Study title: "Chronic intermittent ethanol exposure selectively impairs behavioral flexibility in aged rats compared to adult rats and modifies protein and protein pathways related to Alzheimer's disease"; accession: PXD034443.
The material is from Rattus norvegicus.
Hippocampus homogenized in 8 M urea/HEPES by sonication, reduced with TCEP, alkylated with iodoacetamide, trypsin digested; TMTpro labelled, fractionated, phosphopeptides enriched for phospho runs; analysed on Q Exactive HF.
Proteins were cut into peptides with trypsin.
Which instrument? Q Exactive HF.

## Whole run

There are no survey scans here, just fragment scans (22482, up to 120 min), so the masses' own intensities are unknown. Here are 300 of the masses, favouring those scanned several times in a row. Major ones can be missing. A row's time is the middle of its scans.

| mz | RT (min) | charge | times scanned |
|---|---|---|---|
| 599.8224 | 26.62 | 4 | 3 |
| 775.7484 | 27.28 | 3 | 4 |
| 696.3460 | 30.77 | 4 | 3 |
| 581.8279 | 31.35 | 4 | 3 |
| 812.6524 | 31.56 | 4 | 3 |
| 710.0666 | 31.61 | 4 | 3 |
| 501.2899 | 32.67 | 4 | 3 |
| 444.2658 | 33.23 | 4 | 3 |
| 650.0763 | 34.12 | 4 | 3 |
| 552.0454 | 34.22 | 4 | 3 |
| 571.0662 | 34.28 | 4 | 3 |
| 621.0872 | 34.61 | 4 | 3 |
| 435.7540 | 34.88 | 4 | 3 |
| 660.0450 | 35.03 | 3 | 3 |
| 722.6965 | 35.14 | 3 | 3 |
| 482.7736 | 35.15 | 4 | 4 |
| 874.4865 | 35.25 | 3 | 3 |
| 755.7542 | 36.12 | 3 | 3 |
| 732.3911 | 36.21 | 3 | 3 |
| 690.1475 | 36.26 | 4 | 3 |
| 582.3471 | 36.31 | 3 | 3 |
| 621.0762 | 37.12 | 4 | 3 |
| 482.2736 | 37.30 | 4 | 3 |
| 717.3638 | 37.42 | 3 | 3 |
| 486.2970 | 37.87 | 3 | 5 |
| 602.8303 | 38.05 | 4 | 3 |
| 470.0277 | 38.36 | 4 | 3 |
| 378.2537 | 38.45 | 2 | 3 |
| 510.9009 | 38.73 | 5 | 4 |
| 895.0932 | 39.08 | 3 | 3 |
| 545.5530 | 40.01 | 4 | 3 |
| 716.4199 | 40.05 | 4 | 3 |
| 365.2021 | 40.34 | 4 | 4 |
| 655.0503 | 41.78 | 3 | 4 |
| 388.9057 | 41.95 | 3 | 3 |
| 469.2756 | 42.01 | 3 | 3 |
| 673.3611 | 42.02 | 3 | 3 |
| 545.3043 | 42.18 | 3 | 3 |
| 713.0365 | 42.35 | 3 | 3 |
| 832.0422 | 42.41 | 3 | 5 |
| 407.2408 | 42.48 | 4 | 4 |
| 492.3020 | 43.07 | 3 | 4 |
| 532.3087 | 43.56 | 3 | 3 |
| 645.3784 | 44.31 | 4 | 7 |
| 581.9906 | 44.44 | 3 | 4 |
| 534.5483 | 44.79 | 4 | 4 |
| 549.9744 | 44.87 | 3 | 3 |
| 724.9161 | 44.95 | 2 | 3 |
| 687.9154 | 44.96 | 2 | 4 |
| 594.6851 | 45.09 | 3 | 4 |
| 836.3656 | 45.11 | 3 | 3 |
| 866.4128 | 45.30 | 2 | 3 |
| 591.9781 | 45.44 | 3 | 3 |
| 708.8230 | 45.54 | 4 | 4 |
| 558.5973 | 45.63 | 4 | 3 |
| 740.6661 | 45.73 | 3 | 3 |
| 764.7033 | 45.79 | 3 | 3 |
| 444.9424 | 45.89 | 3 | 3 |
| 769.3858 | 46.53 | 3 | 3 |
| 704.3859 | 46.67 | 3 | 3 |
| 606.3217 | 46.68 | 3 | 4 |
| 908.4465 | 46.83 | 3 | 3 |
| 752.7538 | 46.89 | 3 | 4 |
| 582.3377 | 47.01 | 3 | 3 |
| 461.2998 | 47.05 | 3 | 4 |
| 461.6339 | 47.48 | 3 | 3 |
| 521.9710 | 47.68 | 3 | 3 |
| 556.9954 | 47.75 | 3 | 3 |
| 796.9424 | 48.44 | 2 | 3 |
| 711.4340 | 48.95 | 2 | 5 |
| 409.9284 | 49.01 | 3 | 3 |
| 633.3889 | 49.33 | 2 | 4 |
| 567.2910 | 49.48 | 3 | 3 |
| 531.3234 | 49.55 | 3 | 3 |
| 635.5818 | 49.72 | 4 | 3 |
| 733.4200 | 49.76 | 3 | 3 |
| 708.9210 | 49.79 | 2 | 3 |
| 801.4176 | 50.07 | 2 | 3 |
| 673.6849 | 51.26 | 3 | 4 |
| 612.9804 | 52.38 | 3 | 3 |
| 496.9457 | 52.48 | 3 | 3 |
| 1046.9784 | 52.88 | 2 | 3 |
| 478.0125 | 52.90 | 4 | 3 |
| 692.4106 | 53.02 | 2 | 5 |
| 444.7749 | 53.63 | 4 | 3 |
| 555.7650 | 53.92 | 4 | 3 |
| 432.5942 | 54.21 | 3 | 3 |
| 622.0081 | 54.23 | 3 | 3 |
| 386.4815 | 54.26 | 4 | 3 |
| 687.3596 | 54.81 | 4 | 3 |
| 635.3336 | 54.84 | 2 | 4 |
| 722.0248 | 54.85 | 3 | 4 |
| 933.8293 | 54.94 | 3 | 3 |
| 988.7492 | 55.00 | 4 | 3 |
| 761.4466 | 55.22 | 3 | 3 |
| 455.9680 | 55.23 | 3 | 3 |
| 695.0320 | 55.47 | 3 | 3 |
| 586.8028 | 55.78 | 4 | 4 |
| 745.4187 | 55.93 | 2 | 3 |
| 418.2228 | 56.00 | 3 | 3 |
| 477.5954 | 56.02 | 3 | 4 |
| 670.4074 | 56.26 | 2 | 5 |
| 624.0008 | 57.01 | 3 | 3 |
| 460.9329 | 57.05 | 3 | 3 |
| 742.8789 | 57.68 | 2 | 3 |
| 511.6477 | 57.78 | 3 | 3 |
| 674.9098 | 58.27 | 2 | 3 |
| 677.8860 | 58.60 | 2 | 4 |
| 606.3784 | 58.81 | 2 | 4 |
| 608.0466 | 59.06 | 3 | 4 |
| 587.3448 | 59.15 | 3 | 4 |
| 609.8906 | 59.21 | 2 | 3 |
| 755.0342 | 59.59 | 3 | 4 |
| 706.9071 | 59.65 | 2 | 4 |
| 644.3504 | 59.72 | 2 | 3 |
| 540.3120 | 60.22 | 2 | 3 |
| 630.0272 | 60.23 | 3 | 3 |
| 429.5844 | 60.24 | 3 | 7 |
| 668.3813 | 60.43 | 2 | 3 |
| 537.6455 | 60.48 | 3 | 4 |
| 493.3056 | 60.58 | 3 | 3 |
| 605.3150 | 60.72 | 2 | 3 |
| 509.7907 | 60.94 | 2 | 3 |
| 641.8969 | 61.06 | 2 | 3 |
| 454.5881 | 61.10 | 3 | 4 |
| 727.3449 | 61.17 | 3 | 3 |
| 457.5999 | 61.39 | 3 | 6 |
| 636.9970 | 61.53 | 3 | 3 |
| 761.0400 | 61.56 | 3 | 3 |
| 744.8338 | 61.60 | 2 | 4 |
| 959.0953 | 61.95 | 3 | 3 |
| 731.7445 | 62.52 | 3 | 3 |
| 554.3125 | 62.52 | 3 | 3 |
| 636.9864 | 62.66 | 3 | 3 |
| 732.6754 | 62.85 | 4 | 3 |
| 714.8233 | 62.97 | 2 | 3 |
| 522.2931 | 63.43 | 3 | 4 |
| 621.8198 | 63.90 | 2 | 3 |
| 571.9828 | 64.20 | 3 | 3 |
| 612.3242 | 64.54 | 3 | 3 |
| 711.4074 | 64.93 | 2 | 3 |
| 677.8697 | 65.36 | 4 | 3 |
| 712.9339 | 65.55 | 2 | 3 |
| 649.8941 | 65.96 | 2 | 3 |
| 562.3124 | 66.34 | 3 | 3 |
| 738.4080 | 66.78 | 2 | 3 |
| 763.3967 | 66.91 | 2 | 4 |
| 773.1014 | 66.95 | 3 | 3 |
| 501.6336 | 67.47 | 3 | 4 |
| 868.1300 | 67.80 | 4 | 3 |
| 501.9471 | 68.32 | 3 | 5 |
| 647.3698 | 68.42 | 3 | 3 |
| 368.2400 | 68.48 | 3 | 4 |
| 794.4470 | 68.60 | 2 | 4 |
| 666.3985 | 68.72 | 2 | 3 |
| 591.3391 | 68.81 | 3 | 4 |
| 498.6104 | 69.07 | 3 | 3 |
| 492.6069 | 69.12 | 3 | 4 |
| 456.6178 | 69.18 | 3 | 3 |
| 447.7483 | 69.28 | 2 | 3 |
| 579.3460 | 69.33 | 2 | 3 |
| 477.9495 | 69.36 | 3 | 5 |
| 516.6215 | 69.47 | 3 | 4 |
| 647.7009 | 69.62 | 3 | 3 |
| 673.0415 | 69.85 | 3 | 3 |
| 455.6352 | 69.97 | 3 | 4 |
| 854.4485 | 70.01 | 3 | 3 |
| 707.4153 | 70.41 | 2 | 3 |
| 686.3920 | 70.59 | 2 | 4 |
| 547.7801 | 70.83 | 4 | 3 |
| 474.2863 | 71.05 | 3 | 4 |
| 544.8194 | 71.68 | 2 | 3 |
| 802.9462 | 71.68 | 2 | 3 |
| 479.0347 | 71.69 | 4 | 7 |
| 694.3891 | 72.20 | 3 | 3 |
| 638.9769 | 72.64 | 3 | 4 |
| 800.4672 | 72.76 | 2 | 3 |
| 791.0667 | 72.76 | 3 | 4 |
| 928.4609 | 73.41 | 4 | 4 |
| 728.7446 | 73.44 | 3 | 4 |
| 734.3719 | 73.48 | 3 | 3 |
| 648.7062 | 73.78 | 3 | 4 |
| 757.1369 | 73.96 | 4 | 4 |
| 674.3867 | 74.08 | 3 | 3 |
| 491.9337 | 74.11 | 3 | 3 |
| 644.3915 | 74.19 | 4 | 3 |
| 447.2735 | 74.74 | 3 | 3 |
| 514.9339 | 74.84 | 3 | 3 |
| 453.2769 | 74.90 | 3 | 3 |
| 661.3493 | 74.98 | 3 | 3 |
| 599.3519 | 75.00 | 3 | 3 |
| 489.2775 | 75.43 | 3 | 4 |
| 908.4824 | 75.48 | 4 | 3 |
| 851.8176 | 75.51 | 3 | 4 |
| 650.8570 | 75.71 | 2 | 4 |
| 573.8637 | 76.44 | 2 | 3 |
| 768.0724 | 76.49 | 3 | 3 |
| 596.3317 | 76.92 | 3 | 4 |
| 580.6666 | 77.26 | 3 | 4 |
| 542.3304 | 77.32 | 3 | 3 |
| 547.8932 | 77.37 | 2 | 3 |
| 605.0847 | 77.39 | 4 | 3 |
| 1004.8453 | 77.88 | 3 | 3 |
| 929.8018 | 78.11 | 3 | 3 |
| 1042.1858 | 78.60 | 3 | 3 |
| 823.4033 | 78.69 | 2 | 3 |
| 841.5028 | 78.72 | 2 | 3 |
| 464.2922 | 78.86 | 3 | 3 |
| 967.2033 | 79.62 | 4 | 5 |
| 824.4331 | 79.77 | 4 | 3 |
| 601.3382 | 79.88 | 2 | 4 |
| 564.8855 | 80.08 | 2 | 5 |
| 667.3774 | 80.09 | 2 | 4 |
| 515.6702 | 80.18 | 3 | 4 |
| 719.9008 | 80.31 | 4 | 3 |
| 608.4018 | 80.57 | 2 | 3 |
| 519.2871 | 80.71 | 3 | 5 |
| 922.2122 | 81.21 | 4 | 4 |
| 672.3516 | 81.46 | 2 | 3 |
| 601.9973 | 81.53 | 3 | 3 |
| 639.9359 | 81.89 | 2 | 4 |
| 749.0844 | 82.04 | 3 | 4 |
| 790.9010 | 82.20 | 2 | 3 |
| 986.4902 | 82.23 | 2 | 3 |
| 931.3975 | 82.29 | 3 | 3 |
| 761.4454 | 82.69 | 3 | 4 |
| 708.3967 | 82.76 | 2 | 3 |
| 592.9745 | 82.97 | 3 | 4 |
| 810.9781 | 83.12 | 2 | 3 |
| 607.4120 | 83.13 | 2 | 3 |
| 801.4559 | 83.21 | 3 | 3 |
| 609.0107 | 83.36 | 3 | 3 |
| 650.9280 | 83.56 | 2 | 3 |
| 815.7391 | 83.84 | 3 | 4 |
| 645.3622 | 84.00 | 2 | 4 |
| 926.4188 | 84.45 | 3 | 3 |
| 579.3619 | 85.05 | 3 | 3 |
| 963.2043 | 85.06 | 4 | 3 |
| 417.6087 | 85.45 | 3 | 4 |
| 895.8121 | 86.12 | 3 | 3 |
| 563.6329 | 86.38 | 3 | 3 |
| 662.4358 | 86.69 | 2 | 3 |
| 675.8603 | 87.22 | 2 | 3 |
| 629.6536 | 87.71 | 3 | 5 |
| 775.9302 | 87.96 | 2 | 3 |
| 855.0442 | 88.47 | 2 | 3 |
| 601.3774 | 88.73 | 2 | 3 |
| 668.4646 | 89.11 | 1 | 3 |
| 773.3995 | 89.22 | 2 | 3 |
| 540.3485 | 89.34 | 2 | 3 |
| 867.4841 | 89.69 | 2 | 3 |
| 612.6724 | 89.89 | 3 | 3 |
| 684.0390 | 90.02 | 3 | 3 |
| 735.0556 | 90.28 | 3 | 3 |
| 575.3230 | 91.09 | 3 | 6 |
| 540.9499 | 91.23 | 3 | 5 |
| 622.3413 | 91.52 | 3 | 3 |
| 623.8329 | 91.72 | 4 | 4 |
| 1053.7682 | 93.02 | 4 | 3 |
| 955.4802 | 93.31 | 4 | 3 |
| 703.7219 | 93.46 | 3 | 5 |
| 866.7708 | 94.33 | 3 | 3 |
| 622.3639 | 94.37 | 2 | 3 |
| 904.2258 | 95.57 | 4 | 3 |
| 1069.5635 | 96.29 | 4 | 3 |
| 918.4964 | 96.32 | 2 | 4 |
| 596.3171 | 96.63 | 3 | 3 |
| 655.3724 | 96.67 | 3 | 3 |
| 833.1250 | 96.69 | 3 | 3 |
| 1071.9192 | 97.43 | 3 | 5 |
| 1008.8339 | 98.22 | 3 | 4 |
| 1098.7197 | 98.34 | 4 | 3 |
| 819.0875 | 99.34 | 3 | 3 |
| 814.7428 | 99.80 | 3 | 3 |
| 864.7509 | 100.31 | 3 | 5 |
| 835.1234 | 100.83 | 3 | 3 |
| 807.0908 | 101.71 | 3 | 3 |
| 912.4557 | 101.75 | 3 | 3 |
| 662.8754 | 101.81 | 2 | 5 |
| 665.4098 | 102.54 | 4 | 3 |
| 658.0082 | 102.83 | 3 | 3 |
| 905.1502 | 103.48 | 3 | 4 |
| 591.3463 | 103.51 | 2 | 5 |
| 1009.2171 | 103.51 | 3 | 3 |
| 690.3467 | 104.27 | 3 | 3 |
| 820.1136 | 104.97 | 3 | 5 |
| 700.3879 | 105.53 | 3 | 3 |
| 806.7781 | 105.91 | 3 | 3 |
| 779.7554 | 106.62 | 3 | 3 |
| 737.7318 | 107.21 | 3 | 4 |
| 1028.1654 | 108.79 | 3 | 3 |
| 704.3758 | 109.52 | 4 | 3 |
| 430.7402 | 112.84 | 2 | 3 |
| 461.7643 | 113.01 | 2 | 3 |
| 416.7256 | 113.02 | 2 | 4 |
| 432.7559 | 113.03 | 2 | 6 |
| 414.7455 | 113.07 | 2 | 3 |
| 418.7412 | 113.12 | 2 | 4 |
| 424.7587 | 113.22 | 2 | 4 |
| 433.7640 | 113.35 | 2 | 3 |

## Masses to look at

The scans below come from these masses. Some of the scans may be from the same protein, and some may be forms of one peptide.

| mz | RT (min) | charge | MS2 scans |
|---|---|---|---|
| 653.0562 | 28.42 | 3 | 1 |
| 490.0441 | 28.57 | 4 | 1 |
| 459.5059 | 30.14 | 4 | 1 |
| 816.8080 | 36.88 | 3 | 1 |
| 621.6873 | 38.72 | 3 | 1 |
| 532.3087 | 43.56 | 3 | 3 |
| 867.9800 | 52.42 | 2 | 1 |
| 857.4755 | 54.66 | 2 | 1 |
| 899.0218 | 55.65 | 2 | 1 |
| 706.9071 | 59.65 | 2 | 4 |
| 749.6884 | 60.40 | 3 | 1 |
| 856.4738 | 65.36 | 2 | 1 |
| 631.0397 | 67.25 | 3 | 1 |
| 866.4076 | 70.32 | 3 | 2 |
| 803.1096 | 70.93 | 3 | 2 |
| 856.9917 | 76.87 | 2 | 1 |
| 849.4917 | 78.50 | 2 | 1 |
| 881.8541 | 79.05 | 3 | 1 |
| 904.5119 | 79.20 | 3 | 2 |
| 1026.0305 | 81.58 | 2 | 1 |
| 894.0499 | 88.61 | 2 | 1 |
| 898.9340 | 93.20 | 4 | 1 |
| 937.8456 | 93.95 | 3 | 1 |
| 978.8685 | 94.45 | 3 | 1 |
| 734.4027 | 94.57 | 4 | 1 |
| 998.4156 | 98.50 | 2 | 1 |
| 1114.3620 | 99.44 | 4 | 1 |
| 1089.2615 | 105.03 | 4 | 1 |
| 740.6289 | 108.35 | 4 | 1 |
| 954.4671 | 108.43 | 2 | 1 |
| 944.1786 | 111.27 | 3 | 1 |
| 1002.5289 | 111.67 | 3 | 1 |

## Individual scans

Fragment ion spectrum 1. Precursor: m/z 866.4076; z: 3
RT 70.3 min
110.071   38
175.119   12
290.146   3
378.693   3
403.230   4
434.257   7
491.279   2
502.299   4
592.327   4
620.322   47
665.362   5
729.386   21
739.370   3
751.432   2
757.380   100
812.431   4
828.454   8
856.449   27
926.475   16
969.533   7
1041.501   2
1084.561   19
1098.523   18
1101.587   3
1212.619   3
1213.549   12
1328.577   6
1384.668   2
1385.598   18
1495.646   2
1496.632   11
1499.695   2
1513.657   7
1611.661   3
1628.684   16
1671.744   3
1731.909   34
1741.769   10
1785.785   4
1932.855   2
Fragment matches:
175.12  y1
290.15  y2
403.23  y3
502.30  y4
665.36  y5
812.43  y6
926.48  y7
1041.50  y8
1098.52  y9
1213.55  y10
1328.58  y11
1385.60  y12
1513.66  y13
1628.68  y14
1741.77  y15
434.26  b1
491.28  b2
620.32  b3
757.38  b4
856.45  b5
969.53  b6
1084.56  b7
1212.62  b8
1384.67  b10
1499.70  b11
1671.74  b13
1785.79  b14
1932.86  b15
1495.65  y13-H2O
1496.63  y13-NH3
1611.66  y14-NH3
739.37  b4-H2O
592.33  a3
729.39  a4
828.45  a5
110.07  immonium H
Peptide: (+304.21)-EGEHVIDQGDDGDNFYVIDR (99%)
From: cAMP-dependent protein kinase type II-beta regulatory subunit (Prkar2b, P12369)

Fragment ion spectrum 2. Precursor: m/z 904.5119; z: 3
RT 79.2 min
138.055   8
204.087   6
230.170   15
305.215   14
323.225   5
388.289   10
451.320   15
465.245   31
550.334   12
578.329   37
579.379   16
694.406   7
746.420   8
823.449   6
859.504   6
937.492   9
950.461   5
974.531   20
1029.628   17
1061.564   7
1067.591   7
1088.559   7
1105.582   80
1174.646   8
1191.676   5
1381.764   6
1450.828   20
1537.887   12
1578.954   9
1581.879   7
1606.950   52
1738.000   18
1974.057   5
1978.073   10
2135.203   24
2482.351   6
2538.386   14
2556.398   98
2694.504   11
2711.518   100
Fragment matches:
451.32  y1
579.38  y2
694.41  y3
823.45  y4
937.49  y5
1105.58  y7
1537.89  y8
1738.00  y10
465.25  b1
578.33  b2
746.42  b4
859.50  b5
974.53  b6
1061.56  b7
1174.65  b8
1606.95  b9
1088.56  y7-NH3
550.33  a2
1578.95  a9
2711.52  p
305.22  cleaved tag
Peptide: (+304.21)-C(+57.02)IPALDSLK(+304.21)PANEDQK(+304.21) (99%)
From: 60 kDa heat shock protein, mitochondrial (Hspd1, P63039)

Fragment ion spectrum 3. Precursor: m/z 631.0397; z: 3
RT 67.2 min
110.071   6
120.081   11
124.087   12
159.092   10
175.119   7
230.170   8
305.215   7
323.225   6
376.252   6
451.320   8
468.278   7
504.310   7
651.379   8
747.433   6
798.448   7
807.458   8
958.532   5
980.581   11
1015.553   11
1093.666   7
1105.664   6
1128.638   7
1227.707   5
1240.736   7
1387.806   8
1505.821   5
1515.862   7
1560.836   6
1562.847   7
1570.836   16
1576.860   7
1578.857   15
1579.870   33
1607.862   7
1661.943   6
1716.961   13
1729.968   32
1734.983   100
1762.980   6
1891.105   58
Fragment matches:
175.12  y1
980.58  y6
1093.67  y7
1240.74  y8
1387.81  y9
1515.86  y10
376.25  b1
504.31  b2
651.38  b3
798.45  b4
1891.11  p
120.08  immonium F
305.22  cleaved tag
Peptide: (+304.21)-AQFFLGTTNK(+304.21)R (99%)
From: Armadillo repeat-containing protein 1 (Armc1, A0A9K3Y717)

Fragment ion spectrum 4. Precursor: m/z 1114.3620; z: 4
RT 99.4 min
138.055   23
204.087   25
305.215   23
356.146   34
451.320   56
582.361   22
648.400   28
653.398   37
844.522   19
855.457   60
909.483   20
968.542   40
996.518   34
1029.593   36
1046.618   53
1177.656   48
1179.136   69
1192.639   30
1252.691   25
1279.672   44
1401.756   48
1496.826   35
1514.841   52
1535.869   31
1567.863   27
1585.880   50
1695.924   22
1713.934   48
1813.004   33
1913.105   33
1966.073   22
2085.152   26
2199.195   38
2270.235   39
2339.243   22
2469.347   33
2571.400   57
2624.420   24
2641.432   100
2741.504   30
Fragment matches:
451.32  y1
582.36  y2
653.40  y3
855.46  y5
968.54  y6
1252.69  y9
1913.11  y12
2085.15  y14
2199.20  y15
2270.24  y16
1179.14  y17++
2571.40  y19
2741.50  y21
648.40  b3
844.52  b5
1046.62  b7
1401.76  b10
1514.84  b11
1585.88  b12
1713.93  b13
1813.00  b14
1177.66  y8-H2O
2339.24  y17-H2O
2624.42  y20-H2O
1029.59  b7-NH3
1496.83  b11-H2O
1567.86  b12-H2O
1695.92  b13-H2O
356.15  int(PEE)
305.22  cleaved tag
Peptide: QSK(+304.21)PVTTPEEIAQVATISANGDK(+304.21)DIGNIISDAMK(+304.21) (99%)
From: 60 kDa heat shock protein, mitochondrial (Hspd1, P63039)

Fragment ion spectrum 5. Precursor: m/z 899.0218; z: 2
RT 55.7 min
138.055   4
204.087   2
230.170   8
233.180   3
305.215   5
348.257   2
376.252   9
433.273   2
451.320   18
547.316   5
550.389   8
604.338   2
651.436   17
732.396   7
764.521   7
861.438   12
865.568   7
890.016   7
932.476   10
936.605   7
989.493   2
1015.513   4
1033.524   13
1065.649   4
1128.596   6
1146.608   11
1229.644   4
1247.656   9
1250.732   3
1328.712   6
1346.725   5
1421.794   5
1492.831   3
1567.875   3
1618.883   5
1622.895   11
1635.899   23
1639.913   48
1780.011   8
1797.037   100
Fragment matches:
451.32  y1
550.39  y2
651.44  y3
764.52  y4
865.57  y5
936.61  y6
1065.65  y7
1250.73  y9
1421.79  y11
376.25  b1
433.27  b2
547.32  b3
604.34  b4
732.40  b5
861.44  b6
932.48  b7
1033.52  b8
1146.61  b9
1247.66  b10
1346.73  b11
1015.51  b8-H2O
1128.60  b9-H2O
1229.64  b10-H2O
1328.71  b11-H2O
348.26  a1
890.02  p-H2O++
1797.04  p
305.22  cleaved tag
Peptide: (+304.21)-AGNGQEATITVK(+304.21) (99%)
From: Heparan sulfate proteoglycan 2 (Hspg2, F1LTJ5)

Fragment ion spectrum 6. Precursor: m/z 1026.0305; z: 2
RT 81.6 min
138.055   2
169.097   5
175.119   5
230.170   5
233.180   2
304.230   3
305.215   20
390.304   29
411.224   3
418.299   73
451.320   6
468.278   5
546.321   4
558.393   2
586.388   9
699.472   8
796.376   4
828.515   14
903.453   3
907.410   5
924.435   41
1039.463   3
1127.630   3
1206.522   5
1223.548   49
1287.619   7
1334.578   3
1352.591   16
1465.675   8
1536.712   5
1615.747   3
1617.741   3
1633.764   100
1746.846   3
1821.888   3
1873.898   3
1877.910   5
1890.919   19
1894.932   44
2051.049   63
Fragment matches:
175.12  y1
796.38  y6
924.44  y7
1039.46  y8
1223.55  y10
1352.59  y11
1465.68  y12
1536.71  y13
1633.76  y14
418.30  b1
586.39  b3
699.47  b4
828.52  b5
1127.63  b8
907.41  y7-NH3
1206.52  y10-NH3
1334.58  y11-H2O
1615.75  y14-H2O
390.30  a1
558.39  a3
2051.05  p
169.10  int(PA)
411.22  int(PAIE)
305.22  cleaved tag
Peptide: (+304.21)-LPAIEPSDQGQYLC(+57.02)R (99%)
From: Heparan sulfate proteoglycan 2 (Hspg2, F1LTJ5)

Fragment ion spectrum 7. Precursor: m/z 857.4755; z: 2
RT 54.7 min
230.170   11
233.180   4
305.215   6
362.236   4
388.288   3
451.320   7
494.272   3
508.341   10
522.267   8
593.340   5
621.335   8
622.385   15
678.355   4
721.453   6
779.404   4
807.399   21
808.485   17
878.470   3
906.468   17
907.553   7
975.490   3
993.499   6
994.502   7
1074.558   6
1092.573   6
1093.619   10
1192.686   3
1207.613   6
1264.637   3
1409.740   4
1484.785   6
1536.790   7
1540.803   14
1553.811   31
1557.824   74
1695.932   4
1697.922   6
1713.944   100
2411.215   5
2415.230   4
Fragment matches:
451.32  y1
508.34  y2
622.39  y3
721.45  y4
808.49  y5
907.55  y6
1093.62  y8
1192.69  y9
362.24  b1
522.27  b2
621.34  b3
678.36  b4
807.40  b5
906.47  b6
993.50  b7
1092.57  b8
975.49  b7-H2O
1074.56  b8-H2O
494.27  a2
593.34  a3
779.40  a5
878.47  a6
1713.94  p
305.22  cleaved tag
994.50  b7 M+1
Peptide: (+304.21)-GC(+57.02)VGEVSVNGK(+304.21) (99%)
From: Heparan sulfate proteoglycan 2 (Hspg2, F1LTJ5)

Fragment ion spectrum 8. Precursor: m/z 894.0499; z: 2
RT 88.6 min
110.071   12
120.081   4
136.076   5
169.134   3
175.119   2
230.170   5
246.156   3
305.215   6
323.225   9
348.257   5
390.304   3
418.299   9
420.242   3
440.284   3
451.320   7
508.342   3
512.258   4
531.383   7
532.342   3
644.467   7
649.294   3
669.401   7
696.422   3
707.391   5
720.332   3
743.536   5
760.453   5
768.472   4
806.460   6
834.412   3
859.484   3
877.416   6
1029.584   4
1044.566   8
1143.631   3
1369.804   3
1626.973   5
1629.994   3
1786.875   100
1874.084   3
Fragment matches:
451.32  y1
508.34  y2
696.42  y4
859.48  y5
1044.57  y7
1143.63  y8
1369.80  y10
418.30  b1
531.38  b2
644.47  b3
743.54  b4
390.30  a1
136.08  immonium Y
305.22  cleaved tag
Peptide: (+304.21)-ILLVGQYSTGK(+304.21) (99%)
From: EH-domain containing 4 (Ehd4, F7F1H3)

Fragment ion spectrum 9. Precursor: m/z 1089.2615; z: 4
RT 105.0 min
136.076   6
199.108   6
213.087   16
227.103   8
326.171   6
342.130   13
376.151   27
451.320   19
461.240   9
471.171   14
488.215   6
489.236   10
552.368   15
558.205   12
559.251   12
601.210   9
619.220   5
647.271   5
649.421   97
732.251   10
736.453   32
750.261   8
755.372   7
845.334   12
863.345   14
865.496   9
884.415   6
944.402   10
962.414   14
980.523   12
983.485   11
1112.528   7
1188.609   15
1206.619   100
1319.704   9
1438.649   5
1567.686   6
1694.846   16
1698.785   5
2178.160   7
Fragment matches:
451.32  y1
552.37  y2
649.42  y3
736.45  y4
865.50  y5
980.52  y6
1206.62  y8
1319.70  y9
1694.85  y12
619.22  b6
750.26  b7
863.35  b8
962.41  b9
1188.61  y8-H2O
601.21  b6-H2O
732.25  b7-H2O
845.33  b8-H2O
944.40  b9-H2O
199.11  int(PT)
213.09  int(PD)
227.10  int(PE)
326.17  int(PVE)
342.13  int(PED)
376.15  int(PDY)
471.17  int(PEDE)
488.22  int(PFQD)
489.24  int(LPDY)
558.21  int(PEDES)
559.25  int(PFQDA)
136.08  immonium Y
Peptide: SESGEEMLVPFQDAPVEVEENTELPDYLPEDESPTK(+304.21) (90%)
From: Armadillo repeat-containing protein 1 (Armc1, A0A9K3Y717)

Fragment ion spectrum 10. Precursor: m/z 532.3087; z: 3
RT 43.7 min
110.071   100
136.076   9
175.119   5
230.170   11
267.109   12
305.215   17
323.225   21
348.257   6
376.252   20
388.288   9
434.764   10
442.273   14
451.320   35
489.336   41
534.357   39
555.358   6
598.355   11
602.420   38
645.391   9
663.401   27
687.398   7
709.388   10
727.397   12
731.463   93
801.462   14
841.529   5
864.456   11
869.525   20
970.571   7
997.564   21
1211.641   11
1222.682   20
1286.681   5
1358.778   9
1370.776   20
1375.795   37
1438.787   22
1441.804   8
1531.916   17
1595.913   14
Fragment matches:
451.32  y1
598.36  y2
727.40  y3
864.46  y4
376.25  b1
489.34  b2
602.42  b3
731.46  b4
434.76  b5++
997.56  b6
534.36  y2-CH4SO
663.40  y3-CH4SO
709.39  y3-H2O
348.26  a1
267.11  int(EH)
110.07  immonium H
305.22  cleaved tag
Peptide: (+304.21)-ALIEHEM(+15.99)K(+304.21) (99%)
From: Acyl-protein thioesterase 2 (Lypla2, Q9QYL8)

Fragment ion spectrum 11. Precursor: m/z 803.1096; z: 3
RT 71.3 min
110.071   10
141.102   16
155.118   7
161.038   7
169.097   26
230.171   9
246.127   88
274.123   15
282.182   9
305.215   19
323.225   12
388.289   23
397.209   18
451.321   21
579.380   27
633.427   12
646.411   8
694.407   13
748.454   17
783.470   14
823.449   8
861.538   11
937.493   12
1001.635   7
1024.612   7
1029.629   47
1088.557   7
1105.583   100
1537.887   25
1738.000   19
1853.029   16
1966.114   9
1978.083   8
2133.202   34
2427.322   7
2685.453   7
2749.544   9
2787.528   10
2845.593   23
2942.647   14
Against scan 2, this peptide measures about 304.21 Da lighter. Shared peaks include that scan's y1, y2, y3, y4, y5, y7, y8 and y10. Shifted by that mass: scan 2's b2 to 274.12.
Fragment matches:
451.32  y1
579.38  y2
694.41  y3
823.45  y4
937.49  y5
1105.58  y7
1537.89  y8
1738.00  y10
1853.03  y11
1966.11  y12
274.12  b2
1088.56  y7-NH3
246.13  a2
141.10  int(PA-CO)
169.10  int(PA)
282.18  int(IPA)
397.21  int(PALD)
633.43  int(SLK(+304.21))
748.45  int(DSLK(+304.21))
305.22  cleaved tag
Peptide: C(+57.02)IPALDSLK(+304.21)PANEDQK(+304.21) (99%)
From: 60 kDa heat shock protein, mitochondrial (Hspd1, P63039)

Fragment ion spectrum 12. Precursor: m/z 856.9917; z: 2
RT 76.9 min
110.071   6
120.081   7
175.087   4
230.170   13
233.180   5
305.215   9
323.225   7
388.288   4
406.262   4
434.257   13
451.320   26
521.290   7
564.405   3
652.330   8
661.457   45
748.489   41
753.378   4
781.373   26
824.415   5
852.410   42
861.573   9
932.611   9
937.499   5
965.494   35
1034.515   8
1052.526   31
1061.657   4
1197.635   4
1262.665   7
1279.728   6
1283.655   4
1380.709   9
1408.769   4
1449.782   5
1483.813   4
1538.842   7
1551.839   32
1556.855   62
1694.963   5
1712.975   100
Fragment matches:
451.32  y1
564.41  y2
661.46  y3
748.49  y4
861.57  y5
932.61  y6
1061.66  y7
1279.73  y9
434.26  b1
521.29  b2
652.33  b3
781.37  b4
852.41  b5
965.49  b6
1052.53  b7
1262.67  b9
1034.52  b7-H2O
406.26  a1
753.38  a4
824.42  a5
937.50  a6
1712.98  p
305.22  cleaved tag
Peptide: (+304.21)-ESMEAISPLK(+304.21) (99%)
From: Actin-like protein 6A (Actl6a, Q4KM87)

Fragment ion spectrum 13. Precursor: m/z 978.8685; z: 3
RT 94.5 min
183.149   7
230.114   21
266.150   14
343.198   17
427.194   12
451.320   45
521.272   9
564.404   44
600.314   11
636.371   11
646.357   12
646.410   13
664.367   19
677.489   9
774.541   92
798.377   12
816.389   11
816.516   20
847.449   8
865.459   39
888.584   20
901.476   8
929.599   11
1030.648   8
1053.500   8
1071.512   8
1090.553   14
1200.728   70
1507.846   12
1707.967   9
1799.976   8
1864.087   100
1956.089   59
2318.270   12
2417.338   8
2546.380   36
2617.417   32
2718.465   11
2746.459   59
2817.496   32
Fragment matches:
451.32  y1
564.40  y2
677.49  y3
774.54  y4
888.58  y5
1200.73  y8
1864.09  y15
230.11  b2
343.20  b3
600.31  b5
816.39  b7
1071.51  b10
2318.27  y20-NH3
798.38  b7-H2O
1053.50  b10-H2O
266.15  int(PPA)
427.19  int(PSQN)
521.27  int(PGTPPA)
Peptide: TQLWASEPGTPPAPTSLPSQNPILK(+304.21) (90%)
From: Arsenite-resistance protein 2 (Srrt, A0A8I6AM26)

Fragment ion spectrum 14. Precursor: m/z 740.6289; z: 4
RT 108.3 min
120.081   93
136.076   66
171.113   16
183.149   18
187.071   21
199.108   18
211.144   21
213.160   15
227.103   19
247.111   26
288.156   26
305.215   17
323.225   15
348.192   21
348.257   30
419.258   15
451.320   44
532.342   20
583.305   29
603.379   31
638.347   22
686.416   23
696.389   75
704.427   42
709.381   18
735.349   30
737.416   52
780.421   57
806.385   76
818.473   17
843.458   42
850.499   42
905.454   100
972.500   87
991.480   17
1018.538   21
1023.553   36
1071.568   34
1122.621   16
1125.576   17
Fragment matches:
288.16  y3
419.26  b1
532.34  b2
603.38  b3
704.43  b4
1125.58  b7
686.42  b4-H2O
120.08  immonium F
136.08  immonium Y
305.22  cleaved tag
Peptide: (+304.21)-NIATYEEQLVALFGTNM(+15.99)DIVEPTA (90%)
From: cAMP-dependent protein kinase type II-beta regulatory subunit (Prkar2b, P12369)

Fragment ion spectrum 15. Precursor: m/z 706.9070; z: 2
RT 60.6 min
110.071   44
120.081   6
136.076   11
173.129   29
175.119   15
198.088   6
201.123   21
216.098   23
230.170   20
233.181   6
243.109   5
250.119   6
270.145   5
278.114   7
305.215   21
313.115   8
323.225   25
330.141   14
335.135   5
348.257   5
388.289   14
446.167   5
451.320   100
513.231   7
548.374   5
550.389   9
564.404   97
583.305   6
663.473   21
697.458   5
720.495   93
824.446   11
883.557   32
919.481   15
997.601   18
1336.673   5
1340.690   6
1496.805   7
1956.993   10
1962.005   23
Fragment matches:
451.32  y1
564.40  y2
663.47  y3
720.50  y4
883.56  y5
997.60  y6
201.12  b2
270.15  b3-H2O
513.23  b5-NH3
173.13  a2
198.09  int(SQ-H2O)
216.10  int(SQ)
243.11  int(QN)
250.12  int(NY-CO)
278.11  int(NY)
330.14  int(SQN)
335.14  int(NYG)
136.08  immonium Y
305.22  cleaved tag
Peptide: SLSQNYGVLK(+304.21) (99%)
From: Peroxiredoxin-2 (Prdx2, P35704)

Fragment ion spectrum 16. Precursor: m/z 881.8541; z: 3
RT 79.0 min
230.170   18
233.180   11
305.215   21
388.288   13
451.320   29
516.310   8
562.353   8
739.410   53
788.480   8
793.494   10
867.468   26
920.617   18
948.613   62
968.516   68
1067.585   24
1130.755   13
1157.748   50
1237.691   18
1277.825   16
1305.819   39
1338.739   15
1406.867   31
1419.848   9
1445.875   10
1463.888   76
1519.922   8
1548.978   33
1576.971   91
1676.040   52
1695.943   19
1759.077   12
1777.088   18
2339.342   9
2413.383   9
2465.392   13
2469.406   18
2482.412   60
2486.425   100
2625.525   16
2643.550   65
Fragment matches:
451.32  y1
739.41  y3
867.47  y4
968.52  y5
1067.59  y6
1237.69  y8
1338.74  y9
1695.94  y12
516.31  b2
948.61  b3
1305.82  b6
1406.87  b7
1463.89  b8
1576.97  b9
1676.04  b10
1777.09  b11
562.35  y2-NH3
1445.88  b8-H2O
1759.08  b11-H2O
920.62  a3
1277.83  a6
1548.98  a9
2643.55  p
305.22  cleaved tag
Peptide: (+304.21)-PNK(+304.21)PLFTGLVTQC(+57.02)QK(+304.21) (99%)
From: NAD(P)H-hydrate epimerase (Naxe, B0BNM1)

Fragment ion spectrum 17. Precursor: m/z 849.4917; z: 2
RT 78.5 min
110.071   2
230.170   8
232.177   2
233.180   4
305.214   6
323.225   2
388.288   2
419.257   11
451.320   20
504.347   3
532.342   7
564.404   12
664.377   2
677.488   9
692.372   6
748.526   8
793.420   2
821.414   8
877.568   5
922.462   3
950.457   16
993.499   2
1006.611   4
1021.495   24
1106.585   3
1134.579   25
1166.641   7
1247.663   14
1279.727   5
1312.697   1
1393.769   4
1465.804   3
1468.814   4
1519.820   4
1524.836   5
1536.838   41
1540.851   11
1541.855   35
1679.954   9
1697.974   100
Fragment matches:
451.32  y1
564.40  y2
677.49  y3
748.53  y4
877.57  y5
1006.61  y6
1166.64  y7
1279.73  y8
419.26  b1
532.34  b2
692.37  b3
821.41  b4
950.46  b5
1021.50  b6
1134.58  b7
1247.66  b8
504.35  a2
664.38  a3
793.42  a4
922.46  a5
993.50  a6
1106.59  a7
1697.97  p
305.21  cleaved tag
Peptide: (+304.21)-NLC(+57.02)EEALLK(+304.21) (99%)
From: Armadillo repeat-containing protein 1 (Armc1, A0A9K3Y717)

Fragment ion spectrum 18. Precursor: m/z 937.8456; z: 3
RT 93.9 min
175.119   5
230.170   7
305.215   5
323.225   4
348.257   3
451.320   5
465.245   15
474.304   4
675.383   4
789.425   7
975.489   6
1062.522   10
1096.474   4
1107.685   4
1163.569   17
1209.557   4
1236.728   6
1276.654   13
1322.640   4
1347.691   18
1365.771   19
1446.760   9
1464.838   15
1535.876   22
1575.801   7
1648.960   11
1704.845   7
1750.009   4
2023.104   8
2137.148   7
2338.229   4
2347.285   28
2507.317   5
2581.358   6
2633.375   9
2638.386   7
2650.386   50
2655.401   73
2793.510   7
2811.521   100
Fragment matches:
175.12  y1
474.30  y4
789.43  y6
975.49  y8
1062.52  y9
1163.57  y10
1276.65  y11
1347.69  y12
1446.76  y13
1575.80  y14
1704.85  y15
2137.15  y16
2347.29  y18
465.25  b1
675.38  b3
1107.69  b4
1236.73  b5
1365.77  b6
1464.84  b7
1535.88  b8
1648.96  b9
1750.01  b10
2023.10  b13
2338.23  b15
2811.52  p
305.22  cleaved tag
Peptide: (+304.21)-C(+57.02)PIK(+304.21)EEVALTSGEWEVLSR (99%)
From: dipeptidyl-peptidase IV (Dpp9, A0A8I6GBE0)

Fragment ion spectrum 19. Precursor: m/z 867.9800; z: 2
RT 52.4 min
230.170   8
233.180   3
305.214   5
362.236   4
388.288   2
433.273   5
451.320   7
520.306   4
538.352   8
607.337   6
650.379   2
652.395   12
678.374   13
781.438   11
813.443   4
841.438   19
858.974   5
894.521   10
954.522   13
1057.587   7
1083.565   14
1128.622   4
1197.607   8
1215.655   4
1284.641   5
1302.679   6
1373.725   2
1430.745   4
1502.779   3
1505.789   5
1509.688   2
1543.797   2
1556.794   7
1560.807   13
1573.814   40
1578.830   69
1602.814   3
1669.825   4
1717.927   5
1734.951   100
Fragment matches:
451.32  y1
538.35  y2
652.40  y3
781.44  y4
894.52  y5
1057.59  y6
1128.62  y7
1215.66  y8
1302.68  y9
1373.73  y10
362.24  b1
433.27  b2
520.31  b3
607.34  b4
678.37  b5
841.44  b6
954.52  b7
1083.57  b8
1197.61  b9
1284.64  b10
650.38  a5
813.44  a6
858.97  p-H2O++
1734.95  p
305.21  cleaved tag
Peptide: (+304.21)-GASSAYLENSK(+304.21) (99%)
From: Ubiquitin-protein ligase E3A (Ube3a, A0ABK0L068)

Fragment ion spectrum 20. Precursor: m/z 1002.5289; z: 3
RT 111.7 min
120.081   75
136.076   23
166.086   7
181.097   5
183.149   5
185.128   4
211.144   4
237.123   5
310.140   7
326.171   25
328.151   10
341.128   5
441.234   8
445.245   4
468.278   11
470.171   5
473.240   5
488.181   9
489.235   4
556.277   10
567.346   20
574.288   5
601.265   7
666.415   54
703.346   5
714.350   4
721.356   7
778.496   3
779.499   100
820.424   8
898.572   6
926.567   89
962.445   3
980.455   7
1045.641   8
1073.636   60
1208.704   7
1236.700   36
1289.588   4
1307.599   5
Fragment matches:
166.09  y1
237.12  y2
468.28  b1
567.35  b2
666.42  b3
779.50  b4
926.57  b5
1073.64  b6
1236.70  b7
898.57  a5
1045.64  a6
1208.70  a7
183.15  int(PL-CO)
185.13  int(IA)
211.14  int(PL)
310.14  int(PTE-H2O)
326.17  int(PLD)
328.15  int(PTE)
441.23  int(PTEI)
473.24  int(PLDF)
488.18  int(C(+57.02)PTE)
489.24  int(YPLD)
574.29  int(PLDFT)
721.36  int(PLDFTF)
120.08  immonium F
136.08  immonium Y
Peptide: (+304.21)-YVVLFFYPLDFTFVC(+57.02)PTEIIAF (90%)
From: Peroxiredoxin-2 (Prdx2, P35704)

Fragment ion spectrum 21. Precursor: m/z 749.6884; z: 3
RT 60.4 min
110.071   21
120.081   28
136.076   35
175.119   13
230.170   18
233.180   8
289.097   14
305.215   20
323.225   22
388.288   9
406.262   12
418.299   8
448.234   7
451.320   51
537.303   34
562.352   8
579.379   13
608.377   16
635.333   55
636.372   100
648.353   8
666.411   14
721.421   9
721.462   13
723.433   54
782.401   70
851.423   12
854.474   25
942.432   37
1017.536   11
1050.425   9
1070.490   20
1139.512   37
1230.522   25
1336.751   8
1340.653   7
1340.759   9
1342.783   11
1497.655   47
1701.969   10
Fragment matches:
451.32  y1
579.38  y2
666.41  y3
723.43  y4
854.47  y5
1017.54  y6
635.33  b4
782.40  b5
942.43  b6
1070.49  b7
1230.52  b8
562.35  y2-NH3
289.10  int(C(+57.02)Q)
120.08  immonium F
136.08  immonium Y
305.22  cleaved tag
Peptide: (+304.21)-GSGEFC(+57.02)QC(+57.02)YMGSQK(+304.21) (99%)
From: Fibronectin type III domain containing 3a (Fndc3a, A0A8I6AXU9)

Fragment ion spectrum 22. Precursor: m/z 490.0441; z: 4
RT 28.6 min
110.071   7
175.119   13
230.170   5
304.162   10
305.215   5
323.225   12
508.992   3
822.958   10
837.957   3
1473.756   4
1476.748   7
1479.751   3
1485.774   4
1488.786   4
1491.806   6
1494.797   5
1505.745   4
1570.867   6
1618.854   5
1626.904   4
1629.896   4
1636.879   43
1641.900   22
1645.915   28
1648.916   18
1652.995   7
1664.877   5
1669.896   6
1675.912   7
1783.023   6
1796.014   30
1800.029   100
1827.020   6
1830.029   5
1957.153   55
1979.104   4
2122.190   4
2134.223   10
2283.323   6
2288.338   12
Fragment matches:
175.12  y1
304.16  y2
508.99  b5+++
1783.02  b7
1957.15  p
305.22  cleaved tag
Peptide: (+304.21)-EK(+304.21)PK(+304.21)EEER (90%)
From: Arsenite-resistance protein 2 (Srrt, A0A8I6AM26)

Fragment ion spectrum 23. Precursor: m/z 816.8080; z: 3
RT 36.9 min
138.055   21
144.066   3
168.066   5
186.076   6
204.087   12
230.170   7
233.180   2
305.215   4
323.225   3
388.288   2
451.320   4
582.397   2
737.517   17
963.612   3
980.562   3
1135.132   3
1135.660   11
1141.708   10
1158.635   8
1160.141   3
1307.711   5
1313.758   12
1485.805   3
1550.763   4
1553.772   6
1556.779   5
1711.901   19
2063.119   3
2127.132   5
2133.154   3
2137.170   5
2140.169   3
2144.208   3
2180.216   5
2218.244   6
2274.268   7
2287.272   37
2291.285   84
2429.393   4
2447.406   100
Fragment matches:
451.32  y1
1141.71  y4
1313.76  y6
1485.81  y8
1711.90  y10
737.52  b1
963.61  b3
1135.66  b5
1307.71  b7
305.22  cleaved tag
Peptide: (+304.21)-K(+304.21)PEGDGDK(+304.21)EEK(+304.21) (99%)
From: Arsenite-resistance protein 2 (Srrt, A0A8I6AM26)

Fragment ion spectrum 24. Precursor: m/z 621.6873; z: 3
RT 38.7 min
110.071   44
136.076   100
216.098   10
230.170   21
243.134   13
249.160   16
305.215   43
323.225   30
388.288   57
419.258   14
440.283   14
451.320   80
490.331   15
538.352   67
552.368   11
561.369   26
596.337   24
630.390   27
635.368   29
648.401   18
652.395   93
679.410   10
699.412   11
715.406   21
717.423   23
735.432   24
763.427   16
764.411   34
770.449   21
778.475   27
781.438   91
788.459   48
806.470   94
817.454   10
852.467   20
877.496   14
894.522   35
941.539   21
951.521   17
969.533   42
Against scan 19, the neutral mass is about 128.09 Da heavier. The peaks in common include scan 19's y1, y2, y3, y4 and y5. Shifted by that mass: scan 19's b1 to 490.33 (b2 here), b2 to 561.37 (b3 here), b3 to 648.40 (b4 here), b4 to 735.43 (b5 here), b5 to 806.47 (b6 here).
Fragment matches:
451.32  y1
538.35  y2
652.40  y3
781.44  y4
894.52  y5
490.33  b2
561.37  b3
648.40  b4
735.43  b5
806.47  b6
969.53  b7
635.37  y3-NH3
763.43  y4-H2O
764.41  y4-NH3
877.50  y5-NH3
630.39  b4-H2O
717.42  b5-H2O
788.46  b6-H2O
951.52  b7-H2O
778.48  a6
941.54  a7
216.10  int(GAS)
243.13  int(LE)
136.08  immonium Y
305.22  cleaved tag
Peptide: K(+304.21)GASSAYLENSK(+304.21) (85%); else (+304.21)-KGASSAYLENSK(+304.21) (10%)
The doubt is over which residue is modified.
From: Ubiquitin-protein ligase E3A (Ube3a, A0ABK0L068)

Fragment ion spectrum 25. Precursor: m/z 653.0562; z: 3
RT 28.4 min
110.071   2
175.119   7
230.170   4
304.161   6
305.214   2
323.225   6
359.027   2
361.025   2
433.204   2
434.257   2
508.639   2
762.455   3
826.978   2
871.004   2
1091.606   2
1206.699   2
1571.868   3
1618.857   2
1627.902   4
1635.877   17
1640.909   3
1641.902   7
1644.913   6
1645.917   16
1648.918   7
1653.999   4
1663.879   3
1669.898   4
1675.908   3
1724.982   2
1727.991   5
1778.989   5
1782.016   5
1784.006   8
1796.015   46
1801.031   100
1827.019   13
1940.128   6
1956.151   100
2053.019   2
Fragment matches:
175.12  y1
304.16  y2
433.20  y3
1091.61  y6
762.46  y7++
508.64  y7+++
434.26  b1
1654.00  b6
305.21  cleaved tag
Peptide: (+304.21)-EK(+304.21)PK(+304.21)EEER (90%)
From: Arsenite-resistance protein 2 (Srrt, A0A8I6AM26)

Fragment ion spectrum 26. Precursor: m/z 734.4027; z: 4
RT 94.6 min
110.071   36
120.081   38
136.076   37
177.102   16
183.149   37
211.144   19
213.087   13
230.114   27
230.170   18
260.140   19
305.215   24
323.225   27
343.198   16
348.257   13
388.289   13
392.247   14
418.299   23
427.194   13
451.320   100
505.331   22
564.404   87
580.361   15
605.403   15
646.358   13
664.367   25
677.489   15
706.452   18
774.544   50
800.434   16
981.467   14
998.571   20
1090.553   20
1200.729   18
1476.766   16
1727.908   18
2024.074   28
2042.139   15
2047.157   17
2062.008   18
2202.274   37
The same neutral mass as scan 13, at another charge and at about the same time. Recurring here: that scan's b2, b3, y1, y2, y3, y4 and y8.
Fragment matches:
451.32  y1
564.40  y2
677.49  y3
774.54  y4
1200.73  y8
230.11  b2
343.20  b3
213.09  b2-NH3
427.19  int(PSQN)
305.22  cleaved tag
Peptide: TQLWASEPGTPPAPTSLPSQNPILK(+304.21) (90%)
From: Arsenite-resistance protein 2 (Srrt, A0A8I6AM26)

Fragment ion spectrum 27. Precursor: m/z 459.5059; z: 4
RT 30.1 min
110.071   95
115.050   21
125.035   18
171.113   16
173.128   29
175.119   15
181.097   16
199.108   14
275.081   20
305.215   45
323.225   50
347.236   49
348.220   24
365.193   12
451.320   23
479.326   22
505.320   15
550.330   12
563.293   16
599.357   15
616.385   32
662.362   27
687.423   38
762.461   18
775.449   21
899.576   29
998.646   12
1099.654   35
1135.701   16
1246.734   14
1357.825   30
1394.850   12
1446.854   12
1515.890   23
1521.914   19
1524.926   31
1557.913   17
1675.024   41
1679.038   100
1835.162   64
Fragment matches:
175.12  y1
110.07  immonium H
305.22  cleaved tag
Peptide: (+304.21)-NC(+57.02)PTVQHVLVAHR (55%); else (+304.21)-QRLSRGSVAEQGSR (5%)
The evidence is split between these peptides.
From: Acetyl-coenzyme A synthetase (Acss1, D3ZZN3), if the peptide is right

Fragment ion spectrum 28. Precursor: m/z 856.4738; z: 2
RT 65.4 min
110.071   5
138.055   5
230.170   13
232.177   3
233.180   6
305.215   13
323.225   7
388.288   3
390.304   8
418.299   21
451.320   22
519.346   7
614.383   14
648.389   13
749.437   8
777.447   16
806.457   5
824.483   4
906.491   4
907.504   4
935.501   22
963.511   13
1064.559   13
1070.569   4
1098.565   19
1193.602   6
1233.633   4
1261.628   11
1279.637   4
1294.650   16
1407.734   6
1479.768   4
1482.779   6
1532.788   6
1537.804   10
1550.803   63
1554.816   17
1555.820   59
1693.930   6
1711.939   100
Fragment matches:
451.32  y1
614.38  y2
777.45  y3
906.49  y4
963.51  y5
1064.56  y6
1193.60  y7
1294.65  y8
418.30  b1
519.35  b2
648.39  b3
749.44  b4
806.46  b5
935.50  b6
1098.57  b7
1261.63  b8
390.30  a1
907.50  a6
1070.57  a7
1233.63  a8
1711.94  p
305.22  cleaved tag
Peptide: (+304.21)-LTETGEYYK(+304.21) (99%)
From: Cullin 2 (Cul2, D4A0H4)

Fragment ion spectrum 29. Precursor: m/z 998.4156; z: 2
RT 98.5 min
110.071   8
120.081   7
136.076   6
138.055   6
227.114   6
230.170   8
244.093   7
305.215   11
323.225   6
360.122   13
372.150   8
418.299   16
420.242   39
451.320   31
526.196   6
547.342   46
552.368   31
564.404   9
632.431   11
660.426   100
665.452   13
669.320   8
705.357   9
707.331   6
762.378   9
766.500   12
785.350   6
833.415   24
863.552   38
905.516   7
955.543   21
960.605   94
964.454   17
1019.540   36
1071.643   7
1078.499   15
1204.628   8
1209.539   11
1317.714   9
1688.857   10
Fragment matches:
420.24  b1
705.36  b4
762.38  b5
833.42  b6
964.45  b7
1078.50  b9
1209.54  b10
120.08  immonium F
305.22  cleaved tag
Peptide: (+304.21)-DPGMGAMGGMGGGM(+15.99)GGGMF picked at isotope +1 (45%); else (+304.21)-DPGMGAMGGMGGGMGGGM(+15.99)F picked at isotope +1 (40%)
The doubt is over which residue is modified.
From: 60 kDa heat shock protein, mitochondrial (Hspd1, P63039)

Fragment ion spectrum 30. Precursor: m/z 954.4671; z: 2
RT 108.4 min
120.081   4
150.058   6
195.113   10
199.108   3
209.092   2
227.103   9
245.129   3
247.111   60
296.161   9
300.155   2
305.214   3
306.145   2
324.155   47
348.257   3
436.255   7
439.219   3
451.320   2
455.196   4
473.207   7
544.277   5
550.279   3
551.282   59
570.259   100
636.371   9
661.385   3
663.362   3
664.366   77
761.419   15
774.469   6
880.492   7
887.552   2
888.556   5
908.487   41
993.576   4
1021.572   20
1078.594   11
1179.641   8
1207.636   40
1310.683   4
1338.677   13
Fragment matches:
150.06  y1
247.11  y2
473.21  y4
570.26  y5
436.26  b1
551.28  b2
664.37  b3
761.42  b4
908.49  b5
1021.57  b6
1078.59  b7
1207.64  b8
1338.68  b9
455.20  y4-H2O
636.37  a3
880.49  a5
993.58  a6
1179.64  a8
1310.68  a9
195.11  int(PP)
199.11  int(PE-CO)
209.09  int(PE-H2O)
227.10  int(PE)
245.13  int(PF)
300.16  int(LGE)
306.15  int(PPE-H2O)
324.16  int(PPE)
544.28  int(PFLGE)
120.08  immonium F
305.21  cleaved tag
Peptide: (+304.21)-MDIPFLGEMPPEPM (99%)
From: NAD(P)H-hydrate epimerase (Naxe, B0BNM1)

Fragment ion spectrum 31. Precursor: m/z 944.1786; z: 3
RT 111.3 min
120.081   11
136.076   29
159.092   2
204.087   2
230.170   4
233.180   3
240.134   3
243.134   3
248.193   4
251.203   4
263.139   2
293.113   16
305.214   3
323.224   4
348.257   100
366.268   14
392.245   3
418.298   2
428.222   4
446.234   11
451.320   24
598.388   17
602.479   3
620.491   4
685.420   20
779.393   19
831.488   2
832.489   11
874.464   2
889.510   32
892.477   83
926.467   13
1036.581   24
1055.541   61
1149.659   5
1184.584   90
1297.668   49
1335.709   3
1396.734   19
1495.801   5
Fragment matches:
451.32  y1
598.39  y2
685.42  y3
832.49  y4
889.51  y5
1036.58  y6
1149.66  y7
779.39  b4
892.48  b5
1055.54  b6
1184.58  b7
1297.67  b8
1396.73  b9
1495.80  b10
874.46  b5-H2O
243.13  int(EL)
293.11  int(YE)
120.08  immonium F
136.08  immonium Y
305.21  cleaved tag
Peptide: (+304.21)-MVDELYELVVDAIFGFSFK(+304.21) (99%)
From: NAD(P)H-hydrate epimerase (Naxe, B0BNM1)

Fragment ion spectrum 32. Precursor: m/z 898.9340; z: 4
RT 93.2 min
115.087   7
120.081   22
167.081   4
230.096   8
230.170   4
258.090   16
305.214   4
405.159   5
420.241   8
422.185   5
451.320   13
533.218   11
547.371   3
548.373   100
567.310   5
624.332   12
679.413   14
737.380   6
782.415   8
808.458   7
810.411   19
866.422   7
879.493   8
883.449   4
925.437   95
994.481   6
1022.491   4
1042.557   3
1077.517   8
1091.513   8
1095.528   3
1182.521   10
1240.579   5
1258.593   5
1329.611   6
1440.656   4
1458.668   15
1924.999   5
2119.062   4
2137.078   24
Fragment matches:
451.32  y1
548.37  y2
679.41  y3
808.46  y4
879.49  y5
1042.56  y6
405.16  int(PC(+57.02)F)
533.22  int(PC(+57.02)FQ)
120.08  immonium F
305.21  cleaved tag
Peptide: (+304.21)-GSRDFGWDPC(+57.02)FQPDGYEQTYAEMPK(+304.21) picked at isotope +3 (85%)
From: Inosine triphosphate pyrophosphatase (Itpa, D3ZW55)

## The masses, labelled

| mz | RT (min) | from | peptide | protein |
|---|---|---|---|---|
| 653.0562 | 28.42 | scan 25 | (+304.21)-EK(+304.21)PK(+304.21)EEER | Srrt |
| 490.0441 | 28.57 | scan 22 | (+304.21)-EK(+304.21)PK(+304.21)EEER | Srrt |
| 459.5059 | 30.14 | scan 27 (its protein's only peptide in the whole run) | (+304.21)-NC(+57.02)PTVQHVLVAHR (uncertain) | Acss1, if the peptide is right (rests on one peptide) |
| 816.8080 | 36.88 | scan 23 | (+304.21)-K(+304.21)PEGDGDK(+304.21)EEK(+304.21) | Srrt |
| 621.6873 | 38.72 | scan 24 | K(+304.21)GASSAYLENSK(+304.21) (site uncertain) | Ube3a |
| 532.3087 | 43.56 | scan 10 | (+304.21)-ALIEHEM(+15.99)K(+304.21) | Lypla2 |
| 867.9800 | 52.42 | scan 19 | (+304.21)-GASSAYLENSK(+304.21) | Ube3a |
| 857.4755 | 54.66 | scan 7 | (+304.21)-GC(+57.02)VGEVSVNGK(+304.21) | Hspg2 |
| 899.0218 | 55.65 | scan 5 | (+304.21)-AGNGQEATITVK(+304.21) | Hspg2 |
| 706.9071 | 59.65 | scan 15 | SLSQNYGVLK(+304.21) | Prdx2 |
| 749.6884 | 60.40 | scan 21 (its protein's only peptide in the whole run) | (+304.21)-GSGEFC(+57.02)QC(+57.02)YMGSQK(+304.21) | Fndc3a (rests on one peptide) |
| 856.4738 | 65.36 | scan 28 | (+304.21)-LTETGEYYK(+304.21) | Cul2 |
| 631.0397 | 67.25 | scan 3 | (+304.21)-AQFFLGTTNK(+304.21)R | Armc1 |
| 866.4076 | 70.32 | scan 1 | (+304.21)-EGEHVIDQGDDGDNFYVIDR | Prkar2b |
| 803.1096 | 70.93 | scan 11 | C(+57.02)IPALDSLK(+304.21)PANEDQK(+304.21) | Hspd1 |
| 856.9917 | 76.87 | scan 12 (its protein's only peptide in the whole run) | (+304.21)-ESMEAISPLK(+304.21) | Actl6a (rests on one peptide) |
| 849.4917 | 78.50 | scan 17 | (+304.21)-NLC(+57.02)EEALLK(+304.21) | Armc1 |
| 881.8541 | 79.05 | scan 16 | (+304.21)-PNK(+304.21)PLFTGLVTQC(+57.02)QK(+304.21) | Naxe |
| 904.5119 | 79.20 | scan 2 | (+304.21)-C(+57.02)IPALDSLK(+304.21)PANEDQK(+304.21) | Hspd1 |
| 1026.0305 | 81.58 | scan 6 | (+304.21)-LPAIEPSDQGQYLC(+57.02)R | Hspg2 |
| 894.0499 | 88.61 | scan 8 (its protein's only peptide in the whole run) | (+304.21)-ILLVGQYSTGK(+304.21) | Ehd4 (rests on one peptide) |
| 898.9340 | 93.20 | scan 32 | (+304.21)-GSRDFGWDPC(+57.02)FQPDGYEQTYAEMPK(+304.21) picked at isotope +3 | Itpa |
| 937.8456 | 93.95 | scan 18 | (+304.21)-C(+57.02)PIK(+304.21)EEVALTSGEWEVLSR | Dpp9 |
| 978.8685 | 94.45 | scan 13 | TQLWASEPGTPPAPTSLPSQNPILK(+304.21) | Srrt |
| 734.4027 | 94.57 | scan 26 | TQLWASEPGTPPAPTSLPSQNPILK(+304.21) | Srrt |
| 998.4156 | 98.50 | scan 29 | (+304.21)-DPGMGAMGGMGGGM(+15.99)GGGMF picked at isotope +1 (site uncertain) | Hspd1 |
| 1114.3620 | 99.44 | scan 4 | QSK(+304.21)PVTTPEEIAQVATISANGDK(+304.21)DIGNIISDAMK(+304.21) | Hspd1 |
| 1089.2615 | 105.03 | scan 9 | SESGEEMLVPFQDAPVEVEENTELPDYLPEDESPTK(+304.21) | Armc1 |
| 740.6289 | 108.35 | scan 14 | (+304.21)-NIATYEEQLVALFGTNM(+15.99)DIVEPTA | Prkar2b |
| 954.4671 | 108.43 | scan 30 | (+304.21)-MDIPFLGEMPPEPM | Naxe |
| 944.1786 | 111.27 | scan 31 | (+304.21)-MVDELYELVVDAIFGFSFK(+304.21) | Naxe |
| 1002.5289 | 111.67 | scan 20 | (+304.21)-YVVLFFYPLDFTFVC(+57.02)PTEIIAF | Prdx2 |

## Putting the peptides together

- Scans 1 and 14: 2 peptides of cAMP-dependent protein kinase type II-beta regulatory subunit (Prkar2b, P12369). These scans cover residues 175-194 and 393-416 of its 416 residues.
- Scans 2, 4, 11 and 29: 3 peptides of 60 kDa heat shock protein, mitochondrial (Hspd1, P63039). These scans cover residues 158-191, 447-462 and 555-573 of its 573 residues.
- Scans 3, 9 and 17: 3 peptides of Armadillo repeat-containing protein 1 (Armc1, A0A9K3Y717). These scans cover residues 131-141, 159-167 and 214-249 of its 282 residues.
- Scans 5, 6 and 7: 3 peptides of Heparan sulfate proteoglycan 2 (Hspg2, F1LTJ5). These scans cover residues 1935-1949, 2329-2340 and 4093-4103 of its 4408 residues.
- Scans 13, 22, 23, 25 and 26: 3 peptides of Arsenite-resistance protein 2 (Srrt, A0A8I6AM26). These scans cover residues 327-337, 393-400 and 534-558 of its 874 residues.
- Scans 15 and 20: 2 peptides of Peroxiredoxin-2 (Prdx2, P35704). These scans cover residues 37-58 and 110-119 of its 198 residues.
- Scans 16, 30 and 31: 3 peptides of NAD(P)H-hydrate epimerase (Naxe, B0BNM1). These scans cover residues 140-187 of its 282 residues.
- Scans 19 and 24: 2 peptides of Ubiquitin-protein ligase E3A (Ube3a, A0ABK0L068). These scans cover residues 88-99 of its 868 residues.